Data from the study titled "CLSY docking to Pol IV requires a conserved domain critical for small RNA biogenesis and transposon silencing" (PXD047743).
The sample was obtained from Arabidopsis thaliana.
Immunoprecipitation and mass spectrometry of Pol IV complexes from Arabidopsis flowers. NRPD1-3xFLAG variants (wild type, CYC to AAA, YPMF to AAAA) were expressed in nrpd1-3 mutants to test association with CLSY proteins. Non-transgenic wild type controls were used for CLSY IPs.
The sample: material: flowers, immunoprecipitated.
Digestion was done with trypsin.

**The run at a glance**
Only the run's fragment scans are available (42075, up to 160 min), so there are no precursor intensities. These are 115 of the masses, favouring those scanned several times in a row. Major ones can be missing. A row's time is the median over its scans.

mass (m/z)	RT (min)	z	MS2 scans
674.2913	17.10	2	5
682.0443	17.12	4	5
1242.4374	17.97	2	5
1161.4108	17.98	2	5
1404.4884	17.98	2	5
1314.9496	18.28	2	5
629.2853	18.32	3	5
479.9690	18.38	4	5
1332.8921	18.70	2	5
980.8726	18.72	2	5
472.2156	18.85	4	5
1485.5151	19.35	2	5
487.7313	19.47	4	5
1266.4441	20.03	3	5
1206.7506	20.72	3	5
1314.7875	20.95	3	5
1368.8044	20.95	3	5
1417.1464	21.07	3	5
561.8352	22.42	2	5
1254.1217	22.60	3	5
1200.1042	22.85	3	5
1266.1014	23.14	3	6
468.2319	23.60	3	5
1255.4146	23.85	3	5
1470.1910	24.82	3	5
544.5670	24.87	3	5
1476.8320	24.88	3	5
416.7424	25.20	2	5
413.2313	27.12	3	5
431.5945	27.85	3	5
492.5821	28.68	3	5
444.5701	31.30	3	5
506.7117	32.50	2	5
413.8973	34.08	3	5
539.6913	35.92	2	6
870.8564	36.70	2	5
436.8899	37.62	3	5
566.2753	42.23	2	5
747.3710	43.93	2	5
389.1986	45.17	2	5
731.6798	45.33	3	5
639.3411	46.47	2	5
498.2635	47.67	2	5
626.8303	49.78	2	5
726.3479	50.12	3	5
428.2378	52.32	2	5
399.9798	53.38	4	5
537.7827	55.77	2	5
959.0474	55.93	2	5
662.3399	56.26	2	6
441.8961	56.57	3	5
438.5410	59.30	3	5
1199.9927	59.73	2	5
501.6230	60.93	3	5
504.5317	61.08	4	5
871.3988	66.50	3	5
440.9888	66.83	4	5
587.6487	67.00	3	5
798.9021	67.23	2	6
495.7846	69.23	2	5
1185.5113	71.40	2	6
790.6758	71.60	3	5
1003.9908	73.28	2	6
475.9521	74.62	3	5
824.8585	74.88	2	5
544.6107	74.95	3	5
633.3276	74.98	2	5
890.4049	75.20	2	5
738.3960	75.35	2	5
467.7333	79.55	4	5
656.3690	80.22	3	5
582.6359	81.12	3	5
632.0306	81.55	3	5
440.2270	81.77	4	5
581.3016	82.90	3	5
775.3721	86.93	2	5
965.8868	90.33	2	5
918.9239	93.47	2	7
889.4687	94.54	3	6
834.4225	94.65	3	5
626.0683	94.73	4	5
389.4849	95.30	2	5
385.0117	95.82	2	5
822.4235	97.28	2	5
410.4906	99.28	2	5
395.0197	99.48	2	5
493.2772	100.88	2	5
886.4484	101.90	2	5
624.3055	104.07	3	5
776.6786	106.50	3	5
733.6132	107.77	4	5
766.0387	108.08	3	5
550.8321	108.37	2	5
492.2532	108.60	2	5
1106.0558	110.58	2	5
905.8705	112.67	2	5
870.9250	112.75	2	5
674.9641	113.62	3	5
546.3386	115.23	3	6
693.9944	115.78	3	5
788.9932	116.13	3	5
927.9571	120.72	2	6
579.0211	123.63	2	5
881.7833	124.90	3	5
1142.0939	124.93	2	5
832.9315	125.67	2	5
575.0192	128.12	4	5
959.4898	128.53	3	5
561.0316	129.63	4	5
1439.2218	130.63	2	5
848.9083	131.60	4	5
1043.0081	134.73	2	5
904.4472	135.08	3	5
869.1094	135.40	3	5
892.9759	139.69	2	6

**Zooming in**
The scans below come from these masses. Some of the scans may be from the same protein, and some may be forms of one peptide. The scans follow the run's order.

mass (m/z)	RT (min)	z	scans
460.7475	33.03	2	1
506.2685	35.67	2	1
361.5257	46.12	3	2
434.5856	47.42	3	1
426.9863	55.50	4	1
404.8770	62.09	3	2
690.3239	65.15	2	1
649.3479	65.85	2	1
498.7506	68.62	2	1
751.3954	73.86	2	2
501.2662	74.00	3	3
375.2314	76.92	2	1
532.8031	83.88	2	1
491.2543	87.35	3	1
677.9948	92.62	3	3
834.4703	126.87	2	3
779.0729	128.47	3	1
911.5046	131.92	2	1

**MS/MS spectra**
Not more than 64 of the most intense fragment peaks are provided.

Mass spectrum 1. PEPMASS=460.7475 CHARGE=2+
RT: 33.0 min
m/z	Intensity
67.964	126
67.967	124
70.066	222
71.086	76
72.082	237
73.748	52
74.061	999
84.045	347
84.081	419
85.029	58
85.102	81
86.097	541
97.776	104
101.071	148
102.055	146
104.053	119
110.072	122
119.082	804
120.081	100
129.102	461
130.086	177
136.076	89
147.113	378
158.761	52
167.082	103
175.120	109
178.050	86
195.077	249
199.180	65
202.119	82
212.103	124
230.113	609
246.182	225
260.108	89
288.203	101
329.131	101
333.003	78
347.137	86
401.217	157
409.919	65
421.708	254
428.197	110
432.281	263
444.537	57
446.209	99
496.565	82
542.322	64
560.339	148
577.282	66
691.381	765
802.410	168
Sequence: TQMQSVVK
Probability: 0.99
Could also be: none
Fragment annotation: y1 (147.113) | y2 (246.182) | y4 (432.281) | y5 (560.339) | y6 (691.381) | b2 (230.113) | y1-H2O (129.102) | y1-NH3 (130.086) | y7-NH3 (802.410) | y7-H2O²⁺ (401.217) | b2-H2O (212.103) | a1 (74.061) | a2 (202.119) | internal QM (260.108) | internal MQS (347.137) | internal MQSV (446.209) | immonium V (72.082) | immonium Q-NH3 (84.045) | immonium K-NH3 (84.081) | immonium Q (101.071) | immonium M (104.053)

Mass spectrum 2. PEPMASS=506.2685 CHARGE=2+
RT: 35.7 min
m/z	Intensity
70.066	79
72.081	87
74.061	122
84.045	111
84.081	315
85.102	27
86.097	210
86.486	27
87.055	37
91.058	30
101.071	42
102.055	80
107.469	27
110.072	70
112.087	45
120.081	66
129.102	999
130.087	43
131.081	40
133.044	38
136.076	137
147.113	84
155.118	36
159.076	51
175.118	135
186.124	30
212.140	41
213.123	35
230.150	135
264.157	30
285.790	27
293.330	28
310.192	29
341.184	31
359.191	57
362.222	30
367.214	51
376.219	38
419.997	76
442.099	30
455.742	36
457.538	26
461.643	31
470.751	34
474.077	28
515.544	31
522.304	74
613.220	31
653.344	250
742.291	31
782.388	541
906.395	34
Sequence: TKEMYLAR
Probability: 0.99
Could also be: none
Fragment annotation: y1 (175.118) | y4 (522.304) | y5 (653.344) | y6 (782.388) | y7²⁺ (455.742) | b2 (230.150) | b3 (359.191) | b2-H2O (212.140) | b2-NH3 (213.123) | b3-H2O (341.184) | a1 (74.061) | immonium E-H2O (84.045) | immonium K-NH3 (84.081) | immonium L/I (86.097) | immonium E (102.055) | immonium R-NH3 (112.087) | immonium Y (136.076)

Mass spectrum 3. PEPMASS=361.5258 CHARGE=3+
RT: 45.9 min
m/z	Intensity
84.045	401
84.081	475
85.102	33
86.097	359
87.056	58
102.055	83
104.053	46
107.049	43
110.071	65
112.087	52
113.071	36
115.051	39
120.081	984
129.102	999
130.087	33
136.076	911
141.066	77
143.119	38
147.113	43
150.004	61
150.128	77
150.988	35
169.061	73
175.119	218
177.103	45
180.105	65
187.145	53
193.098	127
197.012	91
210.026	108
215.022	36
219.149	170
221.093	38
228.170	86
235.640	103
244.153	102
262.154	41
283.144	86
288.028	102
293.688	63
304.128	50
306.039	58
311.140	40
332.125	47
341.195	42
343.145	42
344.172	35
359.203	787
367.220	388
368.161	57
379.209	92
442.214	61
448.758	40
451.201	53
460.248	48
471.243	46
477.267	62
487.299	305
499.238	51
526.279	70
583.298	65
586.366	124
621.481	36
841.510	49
Sequence: EGYFVKPSR
Probability: 0.99
Could also be: none
Fragment annotation: y1 (175.119) | y2 (262.154) | y3 (359.203) | y3²⁺ (180.105) | y4 (487.299) | y4²⁺ (244.153) | y5 (586.366) | y5²⁺ (293.688) | y6²⁺ (367.220) | y7²⁺ (448.758) | y8²⁺ (477.267) | y3-H2O (341.195) | y4-NH3²⁺ (235.640) | b2-H2O (169.061) | b3-H2O (332.125) | a1 (102.055) | internal GY-CO (193.098) | internal GY (221.093) | internal VK (228.170) | internal YF-CO (283.144) | internal YF (311.140) | internal GYF (368.161) | immonium E-H2O (84.045) | immonium K-NH3 (84.081) | immonium R-NH3 (112.087) | immonium F (120.081) | immonium Y (136.076)

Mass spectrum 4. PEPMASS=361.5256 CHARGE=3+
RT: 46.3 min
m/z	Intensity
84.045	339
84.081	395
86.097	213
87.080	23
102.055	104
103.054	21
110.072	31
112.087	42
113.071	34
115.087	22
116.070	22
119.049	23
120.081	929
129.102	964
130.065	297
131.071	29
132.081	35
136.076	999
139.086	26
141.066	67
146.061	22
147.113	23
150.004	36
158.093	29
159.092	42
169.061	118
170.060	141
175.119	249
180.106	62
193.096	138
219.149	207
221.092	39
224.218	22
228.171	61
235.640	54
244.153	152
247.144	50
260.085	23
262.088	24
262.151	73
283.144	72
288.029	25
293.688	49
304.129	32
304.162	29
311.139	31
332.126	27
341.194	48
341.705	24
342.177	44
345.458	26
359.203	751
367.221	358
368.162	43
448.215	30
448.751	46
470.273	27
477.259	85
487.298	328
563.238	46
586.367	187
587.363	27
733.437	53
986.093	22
The same precursor as scan 3 and at about the same time. The peaks in common include scan 3's y3²⁺, y4, y4²⁺, y5, y5²⁺, y6²⁺, y7²⁺ and y8²⁺.
Sequence: EGYFVKPSR
Probability: 0.99
Could also be: none
Fragment annotation: y1 (175.119) | y2 (262.151) | y3 (359.203) | y3²⁺ (180.106) | y4 (487.298) | y4²⁺ (244.153) | y5 (586.367) | y5²⁺ (293.688) | y6 (733.437) | y6²⁺ (367.221) | y7²⁺ (448.751) | y8²⁺ (477.259) | y1-NH3 (158.093) | y3-H2O (341.194) | y3-NH3 (342.177) | y4-NH3 (470.273) | y4-NH3²⁺ (235.640) | b2-H2O (169.061) | b3-H2O (332.126) | a1 (102.055) | internal GY-CO (193.096) | internal FV-CO (219.149) | internal GY (221.092) | internal VK (228.171) | internal FV (247.144) | internal YF-CO (283.144) | internal YF (311.139) | internal GYF (368.162) | immonium E-H2O (84.045) | immonium K-NH3 (84.081) | immonium R-NH3 (112.087) | immonium F (120.081) | immonium Y (136.076)

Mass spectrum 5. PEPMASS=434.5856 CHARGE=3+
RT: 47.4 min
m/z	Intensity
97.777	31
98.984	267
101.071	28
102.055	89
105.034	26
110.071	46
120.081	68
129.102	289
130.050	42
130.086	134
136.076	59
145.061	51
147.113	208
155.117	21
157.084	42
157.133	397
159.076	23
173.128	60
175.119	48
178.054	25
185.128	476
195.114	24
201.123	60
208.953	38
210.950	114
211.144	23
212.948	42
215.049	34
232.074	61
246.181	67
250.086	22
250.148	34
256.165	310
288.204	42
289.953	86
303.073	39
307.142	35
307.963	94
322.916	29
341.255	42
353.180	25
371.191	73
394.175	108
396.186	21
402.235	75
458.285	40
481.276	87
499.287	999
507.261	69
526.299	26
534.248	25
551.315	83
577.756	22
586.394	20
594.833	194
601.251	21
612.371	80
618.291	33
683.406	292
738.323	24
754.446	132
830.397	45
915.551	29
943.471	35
Sequence: LSGENSKNLLVK
Probability: 0.99
Could also be: none
Fragment annotation: y1 (147.113) | y2 (246.181) | y5 (586.394) | y8 (915.551) | y8²⁺ (458.285) | y10²⁺ (551.315) | y11²⁺ (594.833) | b2 (201.123) | b8 (830.397) | b9 (943.471) | y1-H2O (129.102) | y1-NH3 (130.086) | y3-H2O (341.255) | a2 (173.128) | immonium E (102.055)
Likely co-fragmented peptide: LAALPPSAK/2 at m/z 434.27, with b2 (185.128) | b3 (256.165) | y4 (402.235) | y5 (499.287) | y6 (612.371) | y7 (683.406) | y8 (754.446)

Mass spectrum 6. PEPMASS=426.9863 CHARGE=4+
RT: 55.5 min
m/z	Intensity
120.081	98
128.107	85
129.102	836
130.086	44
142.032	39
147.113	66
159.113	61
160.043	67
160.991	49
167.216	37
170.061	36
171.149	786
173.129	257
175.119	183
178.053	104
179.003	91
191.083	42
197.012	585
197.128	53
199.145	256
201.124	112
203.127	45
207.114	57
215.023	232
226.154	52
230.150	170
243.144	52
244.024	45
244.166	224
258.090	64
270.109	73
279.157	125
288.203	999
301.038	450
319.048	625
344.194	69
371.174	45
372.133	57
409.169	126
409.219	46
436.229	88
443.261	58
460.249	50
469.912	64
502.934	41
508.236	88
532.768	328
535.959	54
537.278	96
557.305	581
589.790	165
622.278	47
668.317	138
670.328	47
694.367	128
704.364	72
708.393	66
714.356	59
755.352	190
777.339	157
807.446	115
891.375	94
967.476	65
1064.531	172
Sequence: VVVTKNPC[Carbamidomethyl]LHPGDIR
Probability: 0.99
Could also be: none
Fragment annotation: y1 (175.119) | y2 (288.203) | y4 (460.249) | y5 (557.305) | y5²⁺ (279.157) | y6 (694.367) | y7 (807.446) | y8 (967.476) | y9 (1064.531) | y9²⁺ (532.768) | y10²⁺ (589.790) | y11³⁺ (436.229) | y12²⁺ (704.364) | y12³⁺ (469.912) | y13³⁺ (502.934) | y14³⁺ (535.959) | b2 (199.145) | a2 (171.149) | internal VT-CO (173.129) | internal VT (201.124) | internal TK (230.150) | internal KN (243.144) | internal PC[Carbamidomethyl] (258.090) | internal PGD (270.109) | internal TKN (344.194) | internal PC[Carbamidomethyl]L (371.174) | internal NPC[Carbamidomethyl] (372.133) | internal VTKN (443.261) | internal PC[Carbamidomethyl]LH (508.236)

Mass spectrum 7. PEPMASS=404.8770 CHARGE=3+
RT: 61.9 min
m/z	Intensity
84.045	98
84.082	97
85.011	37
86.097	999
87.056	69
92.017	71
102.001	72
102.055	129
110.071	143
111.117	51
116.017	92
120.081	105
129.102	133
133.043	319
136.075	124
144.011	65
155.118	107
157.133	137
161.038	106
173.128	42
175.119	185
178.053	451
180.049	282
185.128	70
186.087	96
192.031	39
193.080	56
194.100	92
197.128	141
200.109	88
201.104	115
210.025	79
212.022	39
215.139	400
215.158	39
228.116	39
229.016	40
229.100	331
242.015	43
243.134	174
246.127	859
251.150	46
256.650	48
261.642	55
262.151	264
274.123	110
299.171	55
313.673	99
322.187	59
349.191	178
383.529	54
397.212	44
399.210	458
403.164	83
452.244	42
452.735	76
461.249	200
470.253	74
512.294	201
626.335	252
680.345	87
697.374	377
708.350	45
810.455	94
Sequence: C[Carbamidomethyl]LELANLHSR
Probability: 0.99
Could also be: none
Fragment annotation: y1 (175.119) | y2 (262.151) | y3 (399.210) | y3²⁺ (200.109) | y4 (512.294) | y4²⁺ (256.650) | y5 (626.335) | y5²⁺ (313.673) | y6 (697.374) | y6²⁺ (349.191) | y7 (810.455) | y8²⁺ (470.253) | b2 (274.123) | b3 (403.164) | y6-NH3 (680.345) | y8-H2O²⁺ (461.249) | a1 (133.043) | a2 (246.127) | internal LA-CO (157.133) | internal LA (185.128) | internal AN (186.087) | internal LE-CO (215.139) | internal LE (243.134) | internal LH (251.150) | internal LAN (299.171) | immonium E-H2O (84.045) | immonium L/I (86.097) | immonium N (87.056) | immonium E (102.055) | immonium H (110.071)

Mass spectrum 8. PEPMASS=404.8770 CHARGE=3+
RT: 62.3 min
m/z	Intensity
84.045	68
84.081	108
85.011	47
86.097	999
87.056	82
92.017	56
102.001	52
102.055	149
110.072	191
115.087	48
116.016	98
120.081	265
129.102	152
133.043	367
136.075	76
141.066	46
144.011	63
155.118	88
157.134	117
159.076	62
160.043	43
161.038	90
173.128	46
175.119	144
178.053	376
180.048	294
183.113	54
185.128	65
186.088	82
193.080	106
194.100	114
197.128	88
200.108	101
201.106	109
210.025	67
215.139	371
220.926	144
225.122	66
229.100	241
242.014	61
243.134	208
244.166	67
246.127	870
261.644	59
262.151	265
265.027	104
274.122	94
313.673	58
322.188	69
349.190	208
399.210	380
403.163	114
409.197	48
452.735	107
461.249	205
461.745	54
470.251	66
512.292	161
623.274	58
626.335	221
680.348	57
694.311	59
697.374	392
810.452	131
The same precursor as scan 7 and at about the same time. Recurring here: scan 7's y3²⁺, y4, y5, y5²⁺, y6, y6²⁺, y7 and y8²⁺.
Sequence: C[Carbamidomethyl]LELANLHSR
Probability: 0.99
Could also be: none
Fragment annotation: y1 (175.119) | y2 (262.151) | y3 (399.210) | y3²⁺ (200.108) | y4 (512.292) | y5 (626.335) | y5²⁺ (313.673) | y6 (697.374) | y6²⁺ (349.190) | y7 (810.452) | y8²⁺ (470.251) | b2 (274.122) | b3 (403.163) | y6-NH3 (680.348) | y8-H2O²⁺ (461.249) | y8-NH3²⁺ (461.745) | a1 (133.043) | a2 (246.127) | internal LA-CO (157.134) | internal LA (185.128) | internal AN (186.088) | internal LE-CO (215.139) | internal LE-H2O (225.122) | internal LE (243.134) | immonium E-H2O (84.045) | immonium L/I (86.097) | immonium N (87.056) | immonium E (102.055) | immonium H (110.072)

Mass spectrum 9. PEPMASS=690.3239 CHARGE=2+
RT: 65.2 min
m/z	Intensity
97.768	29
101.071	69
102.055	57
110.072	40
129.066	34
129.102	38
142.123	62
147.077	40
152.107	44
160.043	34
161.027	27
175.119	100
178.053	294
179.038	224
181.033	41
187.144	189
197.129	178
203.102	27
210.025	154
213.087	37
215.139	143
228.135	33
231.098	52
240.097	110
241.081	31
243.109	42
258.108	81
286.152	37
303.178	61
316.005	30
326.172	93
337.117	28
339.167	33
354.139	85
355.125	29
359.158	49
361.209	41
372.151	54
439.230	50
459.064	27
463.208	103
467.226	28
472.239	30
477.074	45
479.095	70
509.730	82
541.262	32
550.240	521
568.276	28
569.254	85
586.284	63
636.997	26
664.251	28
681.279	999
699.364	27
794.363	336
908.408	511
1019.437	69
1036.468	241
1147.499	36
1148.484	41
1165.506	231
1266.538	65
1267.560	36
Sequence: LTEQNIMSC[Carbamidomethyl]QR
Probability: 0.99
Could also be: none
Fragment annotation: y1 (175.119) | y2 (303.178) | y3 (463.208) | y4 (550.240) | y5 (681.279) | y6 (794.363) | y7 (908.408) | y8 (1036.468) | y9 (1165.506) | b2 (215.139) | b4 (472.239) | b5 (586.284) | b6 (699.364) | y2-NH3 (286.152) | y5-NH3 (664.251) | y8-NH3 (1019.437) | y8-H2O²⁺ (509.730) | y9-H2O (1147.499) | y9-NH3 (1148.484) | b2-H2O (197.129) | b3-H2O (326.172) | b5-H2O (568.276) | b5-NH3 (569.254) | a2 (187.144) | internal TE-CO (203.102) | internal TE-H2O (213.087) | internal NI (228.135) | internal TE (231.098) | internal EQ-H2O (240.097) | internal QN (243.109) | internal EQ (258.108) | internal EQN-H2O (354.139) | internal TEQ (359.158) | internal EQN (372.151) | immonium Q (101.071) | immonium E (102.055)

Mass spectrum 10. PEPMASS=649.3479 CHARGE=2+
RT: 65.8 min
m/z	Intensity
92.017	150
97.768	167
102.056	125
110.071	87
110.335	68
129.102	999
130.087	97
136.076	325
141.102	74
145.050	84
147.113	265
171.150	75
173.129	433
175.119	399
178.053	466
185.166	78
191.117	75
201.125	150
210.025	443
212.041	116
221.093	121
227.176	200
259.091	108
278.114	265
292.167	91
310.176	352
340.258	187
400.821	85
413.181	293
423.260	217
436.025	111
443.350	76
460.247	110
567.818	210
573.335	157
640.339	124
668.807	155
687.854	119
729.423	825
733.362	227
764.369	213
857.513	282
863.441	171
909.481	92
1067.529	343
Sequence: YGGYKGVIAVDR
Probability: 0.99
Could also be: none
Fragment annotation: y1 (175.119) | y4 (460.247) | y5 (573.335) | y7 (729.423) | y8 (857.513) | y11²⁺ (567.818) | b2 (221.093) | b3 (278.114) | b9 (909.481) | prec-H2O²⁺ (640.339) | immonium Y (136.076)

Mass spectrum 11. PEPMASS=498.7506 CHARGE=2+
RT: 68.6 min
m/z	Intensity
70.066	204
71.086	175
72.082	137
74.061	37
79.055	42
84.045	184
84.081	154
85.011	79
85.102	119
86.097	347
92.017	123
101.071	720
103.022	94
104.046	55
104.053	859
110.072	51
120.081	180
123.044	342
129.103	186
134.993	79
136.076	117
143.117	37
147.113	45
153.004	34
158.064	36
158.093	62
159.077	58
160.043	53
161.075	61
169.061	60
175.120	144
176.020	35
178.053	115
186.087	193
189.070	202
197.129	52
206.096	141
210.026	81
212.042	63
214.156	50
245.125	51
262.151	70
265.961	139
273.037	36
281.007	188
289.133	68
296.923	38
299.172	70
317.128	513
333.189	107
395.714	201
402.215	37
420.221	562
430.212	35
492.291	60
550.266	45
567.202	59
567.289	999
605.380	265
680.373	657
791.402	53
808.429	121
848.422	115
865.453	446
Sequence: MGQLFSASR
Probability: 0.99
Could also be: none
Fragment annotation: y1 (175.120) | y2 (262.151) | y3 (333.189) | y4 (420.221) | y5 (567.289) | y6 (680.373) | y7 (808.429) | y8 (865.453) | b2 (189.070) | b3 (317.128) | b4 (430.212) | y1-NH3 (158.093) | y2-NH3 (245.125) | y4-H2O (402.215) | y5-NH3 (550.266) | y7-NH3 (791.402) | y7-H2O²⁺ (395.714) | y8-NH3 (848.422) | a2 (161.075) | a3 (289.133) | internal SA (159.077) | internal GQ (186.087) | internal GQL (299.172) | immonium Q-NH3 (84.045) | immonium L/I (86.097) | immonium Q (101.071) | immonium M (104.053) | immonium F (120.081)

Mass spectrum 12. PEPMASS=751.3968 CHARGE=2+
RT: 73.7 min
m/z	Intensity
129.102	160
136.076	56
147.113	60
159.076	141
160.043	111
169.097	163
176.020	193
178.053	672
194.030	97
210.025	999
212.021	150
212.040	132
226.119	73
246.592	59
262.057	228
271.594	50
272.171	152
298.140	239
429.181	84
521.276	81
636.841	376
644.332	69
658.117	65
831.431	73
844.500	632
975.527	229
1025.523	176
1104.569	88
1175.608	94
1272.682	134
Sequence: TGAPAEMPYALKPR
Probability: 0.99
Could also be: none
Fragment annotation: y2 (272.171) | y7 (844.500) | y8 (975.527) | y9 (1104.569) | y10 (1175.608) | y11 (1272.682) | y11²⁺ (636.841) | b2 (159.076) | internal GAP (226.119) | internal PAE (298.140) | internal PAEM (429.181) | immonium Y (136.076)

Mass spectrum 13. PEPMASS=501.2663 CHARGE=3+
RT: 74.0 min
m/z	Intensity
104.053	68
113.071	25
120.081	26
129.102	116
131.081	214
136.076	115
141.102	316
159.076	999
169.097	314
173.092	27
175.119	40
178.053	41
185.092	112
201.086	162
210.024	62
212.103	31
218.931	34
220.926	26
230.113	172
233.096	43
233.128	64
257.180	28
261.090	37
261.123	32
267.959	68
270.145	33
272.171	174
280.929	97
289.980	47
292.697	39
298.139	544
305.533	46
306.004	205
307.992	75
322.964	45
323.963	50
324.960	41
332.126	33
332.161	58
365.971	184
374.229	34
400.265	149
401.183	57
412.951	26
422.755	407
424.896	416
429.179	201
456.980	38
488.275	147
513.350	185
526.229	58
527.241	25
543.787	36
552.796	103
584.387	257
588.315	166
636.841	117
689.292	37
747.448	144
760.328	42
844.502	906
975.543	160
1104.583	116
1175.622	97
The same neutral mass as scan 12, in a different charge state and at about the same time. The peaks in common include scan 12's b2, y2, y7, y8, y9, y10 and y11²⁺.
Sequence: TGAPAEMPYALKPR
Probability: 0.99
Could also be: none
Fragment annotation: y1 (175.119) | y2 (272.171) | y3 (400.265) | y4 (513.350) | y4²⁺ (257.180) | y5 (584.387) | y5²⁺ (292.697) | y6 (747.448) | y6²⁺ (374.229) | y7 (844.502) | y7²⁺ (422.755) | y8 (975.543) | y8²⁺ (488.275) | y9 (1104.583) | y9²⁺ (552.796) | y10 (1175.622) | y10²⁺ (588.315) | y11²⁺ (636.841) | y11³⁺ (424.896) | b2 (159.076) | b3 (230.113) | b6 (527.241) | y9-H2O²⁺ (543.787) | b3-H2O (212.103) | a2 (131.081) | internal AP-CO (141.102) | internal AP (169.097) | internal AE-CO (173.092) | internal AE (201.086) | internal EM-CO (233.096) | internal PY-CO (233.128) | internal EM (261.090) | internal PY (261.123) | internal PAE (298.139) | internal AEM (332.126) | internal PYA (332.161) | internal PAEM (429.179) | internal PAEMP (526.229) | internal PAEMPY (689.292) | immonium M (104.053) | immonium Y (136.076)

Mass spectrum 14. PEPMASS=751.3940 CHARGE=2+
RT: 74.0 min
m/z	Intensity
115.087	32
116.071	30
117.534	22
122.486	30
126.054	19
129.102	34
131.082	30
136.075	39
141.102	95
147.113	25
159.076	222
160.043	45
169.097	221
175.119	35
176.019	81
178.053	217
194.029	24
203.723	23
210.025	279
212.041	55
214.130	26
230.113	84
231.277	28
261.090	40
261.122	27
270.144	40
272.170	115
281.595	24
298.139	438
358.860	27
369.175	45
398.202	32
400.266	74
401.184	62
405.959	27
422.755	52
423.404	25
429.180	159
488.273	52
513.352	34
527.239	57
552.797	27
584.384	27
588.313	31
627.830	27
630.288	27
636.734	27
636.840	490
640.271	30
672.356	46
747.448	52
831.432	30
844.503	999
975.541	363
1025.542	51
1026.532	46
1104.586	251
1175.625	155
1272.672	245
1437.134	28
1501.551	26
The same neutral mass as scan 13, in a different charge state and at about the same time. The peaks in common include scan 13's y7²⁺, y8, y8²⁺, y9, y9²⁺, y10, y10²⁺ and y11²⁺.
Sequence: TGAPAEMPYALKPR
Probability: 0.99
Could also be: none
Fragment annotation: y1 (175.119) | y2 (272.170) | y3 (400.266) | y4 (513.352) | y5 (584.384) | y6 (747.448) | y7 (844.503) | y7²⁺ (422.755) | y8 (975.541) | y8²⁺ (488.273) | y9 (1104.586) | y9²⁺ (552.797) | y10 (1175.625) | y10²⁺ (588.313) | y11 (1272.672) | y11²⁺ (636.840) | y12²⁺ (672.356) | b2 (159.076) | b3 (230.113) | b5 (398.202) | b6 (527.239) | y11-H2O²⁺ (627.830) | b7-H2O (640.271) | a2 (131.082) | internal AP-CO (141.102) | internal AP (169.097) | internal EM (261.090) | internal PY (261.122) | internal PAE (298.139) | internal APAE (369.175) | internal PAEM (429.180) | immonium Y (136.075)

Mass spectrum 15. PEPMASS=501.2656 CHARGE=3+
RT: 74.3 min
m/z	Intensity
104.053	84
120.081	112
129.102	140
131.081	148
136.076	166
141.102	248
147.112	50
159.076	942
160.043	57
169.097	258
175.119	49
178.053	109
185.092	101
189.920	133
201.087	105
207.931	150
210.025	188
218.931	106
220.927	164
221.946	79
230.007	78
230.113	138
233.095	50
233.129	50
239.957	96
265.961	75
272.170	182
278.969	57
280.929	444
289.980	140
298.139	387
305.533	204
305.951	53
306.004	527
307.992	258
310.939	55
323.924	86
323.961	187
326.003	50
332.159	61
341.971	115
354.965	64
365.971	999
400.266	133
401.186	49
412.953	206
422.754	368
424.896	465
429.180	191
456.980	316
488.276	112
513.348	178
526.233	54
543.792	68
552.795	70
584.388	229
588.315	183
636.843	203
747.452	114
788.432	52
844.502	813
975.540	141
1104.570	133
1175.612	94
The same neutral mass as scan 14, at another charge and at about the same time. The peaks in common include scan 14's y7²⁺, y8, y8²⁺, y9, y9²⁺, y10, y10²⁺ and y11²⁺.
Sequence: TGAPAEMPYALKPR
Probability: 0.99
Could also be: none
Fragment annotation: y1 (175.119) | y2 (272.170) | y3 (400.266) | y4 (513.348) | y5 (584.388) | y6 (747.452) | y7 (844.502) | y7²⁺ (422.754) | y8 (975.540) | y8²⁺ (488.276) | y9 (1104.570) | y9²⁺ (552.795) | y10 (1175.612) | y10²⁺ (588.315) | y11²⁺ (636.843) | y11³⁺ (424.896) | b2 (159.076) | b3 (230.113) | y9-H2O²⁺ (543.792) | a2 (131.081) | internal PAE (298.139) | internal PYA (332.159) | internal PAEM (429.180) | internal PAEMP (526.233) | immonium M (104.053) | immonium Y (136.076)

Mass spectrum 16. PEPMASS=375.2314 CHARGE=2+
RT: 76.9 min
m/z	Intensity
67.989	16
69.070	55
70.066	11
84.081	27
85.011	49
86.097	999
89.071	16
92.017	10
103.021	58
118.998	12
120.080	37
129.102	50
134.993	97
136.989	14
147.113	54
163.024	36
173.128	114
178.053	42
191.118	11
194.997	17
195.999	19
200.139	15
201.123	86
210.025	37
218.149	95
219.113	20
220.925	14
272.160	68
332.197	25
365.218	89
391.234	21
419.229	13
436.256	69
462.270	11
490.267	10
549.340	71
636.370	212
Sequence: ISLAFAK
Probability: 0.99
Could also be: none
Fragment annotation: y1 (147.113) | y2 (218.149) | y3 (365.218) | y4 (436.256) | y5 (549.340) | y6 (636.370) | b2 (201.123) | y1-H2O (129.102) | y2-H2O (200.139) | y4-NH3 (419.229) | a2 (173.128) | internal AF-CO (191.118) | internal AF (219.113) | internal SLA (272.160) | internal LAF (332.197) | immonium K-NH3 (84.081) | immonium L/I (86.097) | immonium F (120.080)

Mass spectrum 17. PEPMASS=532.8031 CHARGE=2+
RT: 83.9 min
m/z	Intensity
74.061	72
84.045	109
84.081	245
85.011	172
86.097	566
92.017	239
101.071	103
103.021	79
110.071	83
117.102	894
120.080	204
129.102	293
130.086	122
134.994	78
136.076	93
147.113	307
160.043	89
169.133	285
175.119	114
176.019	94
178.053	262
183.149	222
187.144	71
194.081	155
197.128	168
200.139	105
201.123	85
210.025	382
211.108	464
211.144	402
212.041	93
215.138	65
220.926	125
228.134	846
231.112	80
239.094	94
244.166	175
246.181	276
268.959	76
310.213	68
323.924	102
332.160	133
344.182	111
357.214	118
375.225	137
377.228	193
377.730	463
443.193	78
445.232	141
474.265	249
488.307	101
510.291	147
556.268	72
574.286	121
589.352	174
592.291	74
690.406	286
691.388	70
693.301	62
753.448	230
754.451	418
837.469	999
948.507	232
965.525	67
Sequence: VQFTTLEVK
Probability: 0.99
Could also be: none
Fragment annotation: y1 (147.113) | y2 (246.181) | y3 (375.225) | y4 (488.307) | y5 (589.352) | y6 (690.406) | y7 (837.469) | y8 (965.525) | b2 (228.134) | y1-H2O (129.102) | y1-NH3 (130.086) | y3-H2O (357.214) | y8-NH3 (948.507) | y8-H2O²⁺ (474.265) | b2-NH3 (211.108) | a2 (200.139) | internal TLE (344.182) | immonium T (74.061) | immonium E-H2O (84.045) | immonium K-NH3 (84.081) | immonium L/I (86.097) | immonium Q (101.071) | immonium F (120.080)

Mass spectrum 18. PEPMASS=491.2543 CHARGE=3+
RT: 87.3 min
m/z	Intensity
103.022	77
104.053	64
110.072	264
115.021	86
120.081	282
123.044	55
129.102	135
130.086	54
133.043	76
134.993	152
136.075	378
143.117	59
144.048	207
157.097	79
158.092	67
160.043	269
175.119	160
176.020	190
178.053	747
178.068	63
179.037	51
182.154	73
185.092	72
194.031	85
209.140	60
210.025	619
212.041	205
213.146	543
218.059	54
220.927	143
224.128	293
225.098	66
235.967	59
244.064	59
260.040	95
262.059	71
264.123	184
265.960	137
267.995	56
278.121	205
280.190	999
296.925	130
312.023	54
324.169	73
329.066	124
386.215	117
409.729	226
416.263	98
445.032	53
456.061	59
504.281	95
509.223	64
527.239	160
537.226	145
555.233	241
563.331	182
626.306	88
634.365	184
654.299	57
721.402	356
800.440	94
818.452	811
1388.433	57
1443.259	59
Sequence: C[Carbamidomethyl]GLSHVPSAFQIR
Probability: 0.99
Could also be: none
Fragment annotation: y1 (175.119) | y3 (416.263) | y4 (563.331) | y5 (634.365) | y6 (721.402) | y7 (818.452) | y7²⁺ (409.729) | b2 (218.059) | b5 (555.233) | b5²⁺ (278.121) | b6 (654.299) | y1-NH3 (158.092) | y7-H2O (800.440) | b5-H2O (537.226) | a1 (133.043) | a5 (527.239) | a6 (626.306) | internal SHV (324.169) | immonium H (110.072) | immonium F (120.081)

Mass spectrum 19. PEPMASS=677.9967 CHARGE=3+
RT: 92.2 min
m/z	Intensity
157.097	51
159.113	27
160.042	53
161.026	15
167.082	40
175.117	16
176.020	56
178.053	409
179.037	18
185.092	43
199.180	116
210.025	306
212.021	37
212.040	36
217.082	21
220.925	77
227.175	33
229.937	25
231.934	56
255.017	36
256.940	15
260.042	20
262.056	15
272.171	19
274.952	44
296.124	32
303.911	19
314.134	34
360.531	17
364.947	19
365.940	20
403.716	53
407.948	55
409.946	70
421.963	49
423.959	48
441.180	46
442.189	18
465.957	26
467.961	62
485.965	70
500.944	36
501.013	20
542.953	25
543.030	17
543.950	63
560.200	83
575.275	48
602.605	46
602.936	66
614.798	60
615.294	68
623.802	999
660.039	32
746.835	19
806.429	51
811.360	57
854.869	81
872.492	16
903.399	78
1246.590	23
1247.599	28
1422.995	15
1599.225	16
Sequence: IIPSEMDPPMDYAGSRPR
Probability: 0.90
Could also be: none
Fragment annotation: y1 (175.117) | y2 (272.171) | y7 (806.429) | y7²⁺ (403.716) | y10²⁺ (575.275) | y11 (1246.590) | y11²⁺ (623.802) | y13²⁺ (746.835) | y14²⁺ (811.360) | y15²⁺ (854.869) | y16²⁺ (903.399) | y16³⁺ (602.605) | b2 (227.175) | y11-H2O²⁺ (614.798) | y11-NH3²⁺ (615.294) | a2 (199.180) | internal PS-CO (157.097) | internal PS-H2O (167.082) | internal PS (185.092) | internal SE (217.082) | internal PSE-H2O (296.124) | internal PSE (314.134) | internal MDPP (441.180) | internal PSEMD (560.200) | y16³⁺ M+1 (602.936) | y11 M+1 (1247.599)

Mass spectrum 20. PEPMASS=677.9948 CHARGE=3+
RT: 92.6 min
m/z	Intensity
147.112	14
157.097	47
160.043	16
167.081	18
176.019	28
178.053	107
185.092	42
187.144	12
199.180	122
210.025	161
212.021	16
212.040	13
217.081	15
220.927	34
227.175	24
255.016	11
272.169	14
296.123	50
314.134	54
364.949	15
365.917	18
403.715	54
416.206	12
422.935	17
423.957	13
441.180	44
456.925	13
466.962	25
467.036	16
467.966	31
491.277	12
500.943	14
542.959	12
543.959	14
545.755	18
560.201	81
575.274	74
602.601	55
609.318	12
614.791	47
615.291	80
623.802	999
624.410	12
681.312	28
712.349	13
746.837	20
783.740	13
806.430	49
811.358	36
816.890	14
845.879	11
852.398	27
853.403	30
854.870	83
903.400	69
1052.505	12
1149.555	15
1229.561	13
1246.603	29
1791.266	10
The same precursor as scan 19 and at about the same time. The peaks in common include scan 19's y10²⁺, y11, y11²⁺, y13²⁺, y14²⁺, y15²⁺, y16²⁺ and y16³⁺.
Sequence: IIPSEMDPPMDYAGSRPR
Probability: 0.99
Could also be: none
Fragment annotation: y2 (272.169) | y7 (806.430) | y7²⁺ (403.715) | y9 (1052.505) | y10 (1149.555) | y10²⁺ (575.274) | y11 (1246.603) | y11²⁺ (623.802) | y12²⁺ (681.312) | y13²⁺ (746.837) | y14²⁺ (811.358) | y15²⁺ (854.870) | y16²⁺ (903.400) | y16³⁺ (602.601) | b2 (227.175) | y11-NH3 (1229.561) | y11-H2O²⁺ (614.791) | y11-NH3²⁺ (615.291) | y15-H2O²⁺ (845.879) | a2 (199.180) | internal PS-CO (157.097) | internal PS-H2O (167.081) | internal PS (185.092) | internal SE (217.081) | internal PSE-H2O (296.123) | internal PSE (314.134) | internal MDPP (441.180) | internal PSEMD (560.201)

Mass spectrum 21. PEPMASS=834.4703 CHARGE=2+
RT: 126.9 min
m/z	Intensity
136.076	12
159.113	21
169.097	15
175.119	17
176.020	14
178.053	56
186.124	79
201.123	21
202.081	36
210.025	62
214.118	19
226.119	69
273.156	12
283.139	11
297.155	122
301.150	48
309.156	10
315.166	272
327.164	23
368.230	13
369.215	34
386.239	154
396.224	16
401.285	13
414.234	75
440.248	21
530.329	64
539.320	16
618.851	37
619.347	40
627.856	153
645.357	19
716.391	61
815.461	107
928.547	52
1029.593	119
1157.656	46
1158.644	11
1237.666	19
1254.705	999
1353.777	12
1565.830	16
Sequence: ISNVPQTIVADELLR
Probability: 0.99
Could also be: none
Fragment annotation: y1 (175.119) | y3 (401.285) | y4 (530.329) | y5 (645.357) | y6 (716.391) | y7 (815.461) | y8 (928.547) | y9 (1029.593) | y10 (1157.656) | y11 (1254.705) | y11²⁺ (627.856) | y12 (1353.777) | b2 (201.123) | b3 (315.166) | b4 (414.234) | y11-H2O²⁺ (618.851) | y11-NH3²⁺ (619.347) | b3-H2O (297.155) | b4-H2O (396.224) | a4 (386.239) | internal NV-CO (186.124) | internal SN (202.081) | internal NV (214.118) | internal PQ (226.119) | internal SNV-H2O (283.139) | internal SNV (301.150) | internal PQT-H2O (309.156) | internal PQT (327.164) | internal PQTI (440.248) | internal PQTIV (539.320)

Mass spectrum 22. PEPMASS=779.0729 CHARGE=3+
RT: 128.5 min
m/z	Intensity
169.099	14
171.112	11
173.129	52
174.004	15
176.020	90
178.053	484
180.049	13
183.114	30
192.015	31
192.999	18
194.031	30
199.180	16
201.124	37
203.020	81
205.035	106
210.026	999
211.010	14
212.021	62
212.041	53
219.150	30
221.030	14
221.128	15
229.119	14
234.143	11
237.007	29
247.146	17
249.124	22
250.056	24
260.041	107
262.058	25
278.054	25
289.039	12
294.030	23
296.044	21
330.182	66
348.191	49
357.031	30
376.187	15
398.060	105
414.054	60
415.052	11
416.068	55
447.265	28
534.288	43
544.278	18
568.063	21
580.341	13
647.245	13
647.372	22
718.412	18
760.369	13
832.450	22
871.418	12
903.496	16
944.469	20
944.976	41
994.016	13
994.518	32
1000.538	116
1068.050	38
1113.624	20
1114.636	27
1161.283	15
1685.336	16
Sequence: VTFVEEDWSKLPANALSVNSK selected as M+1
Probability: 0.99
Could also be: none
Fragment annotation: y2 (234.143) | y5 (534.288) | y6 (647.372) | y7 (718.412) | y8 (832.450) | y9 (903.496) | y10 (1000.538) | y11 (1113.624) | b2 (201.124) | b3 (348.191) | b4 (447.265) | b17²⁺ (944.469) | b18²⁺ (994.016) | b2-H2O (183.114) | b3-H2O (330.182) | a2 (173.129) | b17²⁺ M+1 (944.976) | b18²⁺ M+1 (994.518) | y11 M+1 (1114.636)

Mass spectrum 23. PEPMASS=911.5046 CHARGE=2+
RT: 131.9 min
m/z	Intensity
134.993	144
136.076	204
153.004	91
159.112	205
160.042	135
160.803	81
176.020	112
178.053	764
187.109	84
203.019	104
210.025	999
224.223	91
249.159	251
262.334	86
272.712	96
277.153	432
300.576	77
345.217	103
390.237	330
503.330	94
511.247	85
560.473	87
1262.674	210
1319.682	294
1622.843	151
Sequence: IYLLGPELETANYVVK
Probability: 0.90
Could also be: none
Fragment annotation: y11 (1262.674) | y12 (1319.682) | b2 (277.153) | b3 (390.237) | b4 (503.330) | a2 (249.159) | immonium Y (136.076)

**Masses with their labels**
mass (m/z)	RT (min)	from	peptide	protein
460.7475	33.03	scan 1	TQMQSVVK	RDR2
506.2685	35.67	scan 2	TKEMYLAR	RDR2
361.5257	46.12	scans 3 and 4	EGYFVKPSR	RDR2
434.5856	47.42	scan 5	LSGENSKNLLVK	RDR2
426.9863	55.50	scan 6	VVVTKNPC[Carbamidomethyl]LHPGDIR	RDR2
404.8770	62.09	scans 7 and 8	C[Carbamidomethyl]LELANLHSR	RDR2
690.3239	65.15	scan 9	LTEQNIMSC[Carbamidomethyl]QR	RDR2
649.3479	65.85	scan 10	YGGYKGVIAVDR	RDR2
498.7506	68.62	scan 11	MGQLFSASR	RDR2
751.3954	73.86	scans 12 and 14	TGAPAEMPYALKPR	RDR2
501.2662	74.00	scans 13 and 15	TGAPAEMPYALKPR	RDR2
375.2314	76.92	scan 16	ISLAFAK	RDR2 (or a close relative)
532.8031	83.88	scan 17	VQFTTLEVK	RDR2
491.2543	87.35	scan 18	C[Carbamidomethyl]GLSHVPSAFQIR	RDR2
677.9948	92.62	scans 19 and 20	IIPSEMDPPMDYAGSRPR	RDR2
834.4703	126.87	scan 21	ISNVPQTIVADELLR	RDR2
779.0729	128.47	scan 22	VTFVEEDWSKLPANALSVNSK selected as M+1	RDR2
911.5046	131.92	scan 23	IYLLGPELETANYVVK	RDR2

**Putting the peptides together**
- Scans 1, 2, 3, 4, 5, 6, 7, 8, 9, 10, 11, 12, 13, 14, 15, 16, 17, 18, 19, 20, 21, 22 and 23: 17 peptides of RNA-dependent RNA polymerase 2 (RDR2, O82504). These scans cover residues 14-28, 59-67, 353-360, 373-383, 391-406, 418-447, 518-526, 560-566, 572-596, 677-688, 779-793, 844-861, 908-917, 924-937 and 1032-1039 of its 1133 residues. 1 of the peptides could also come from a close relative.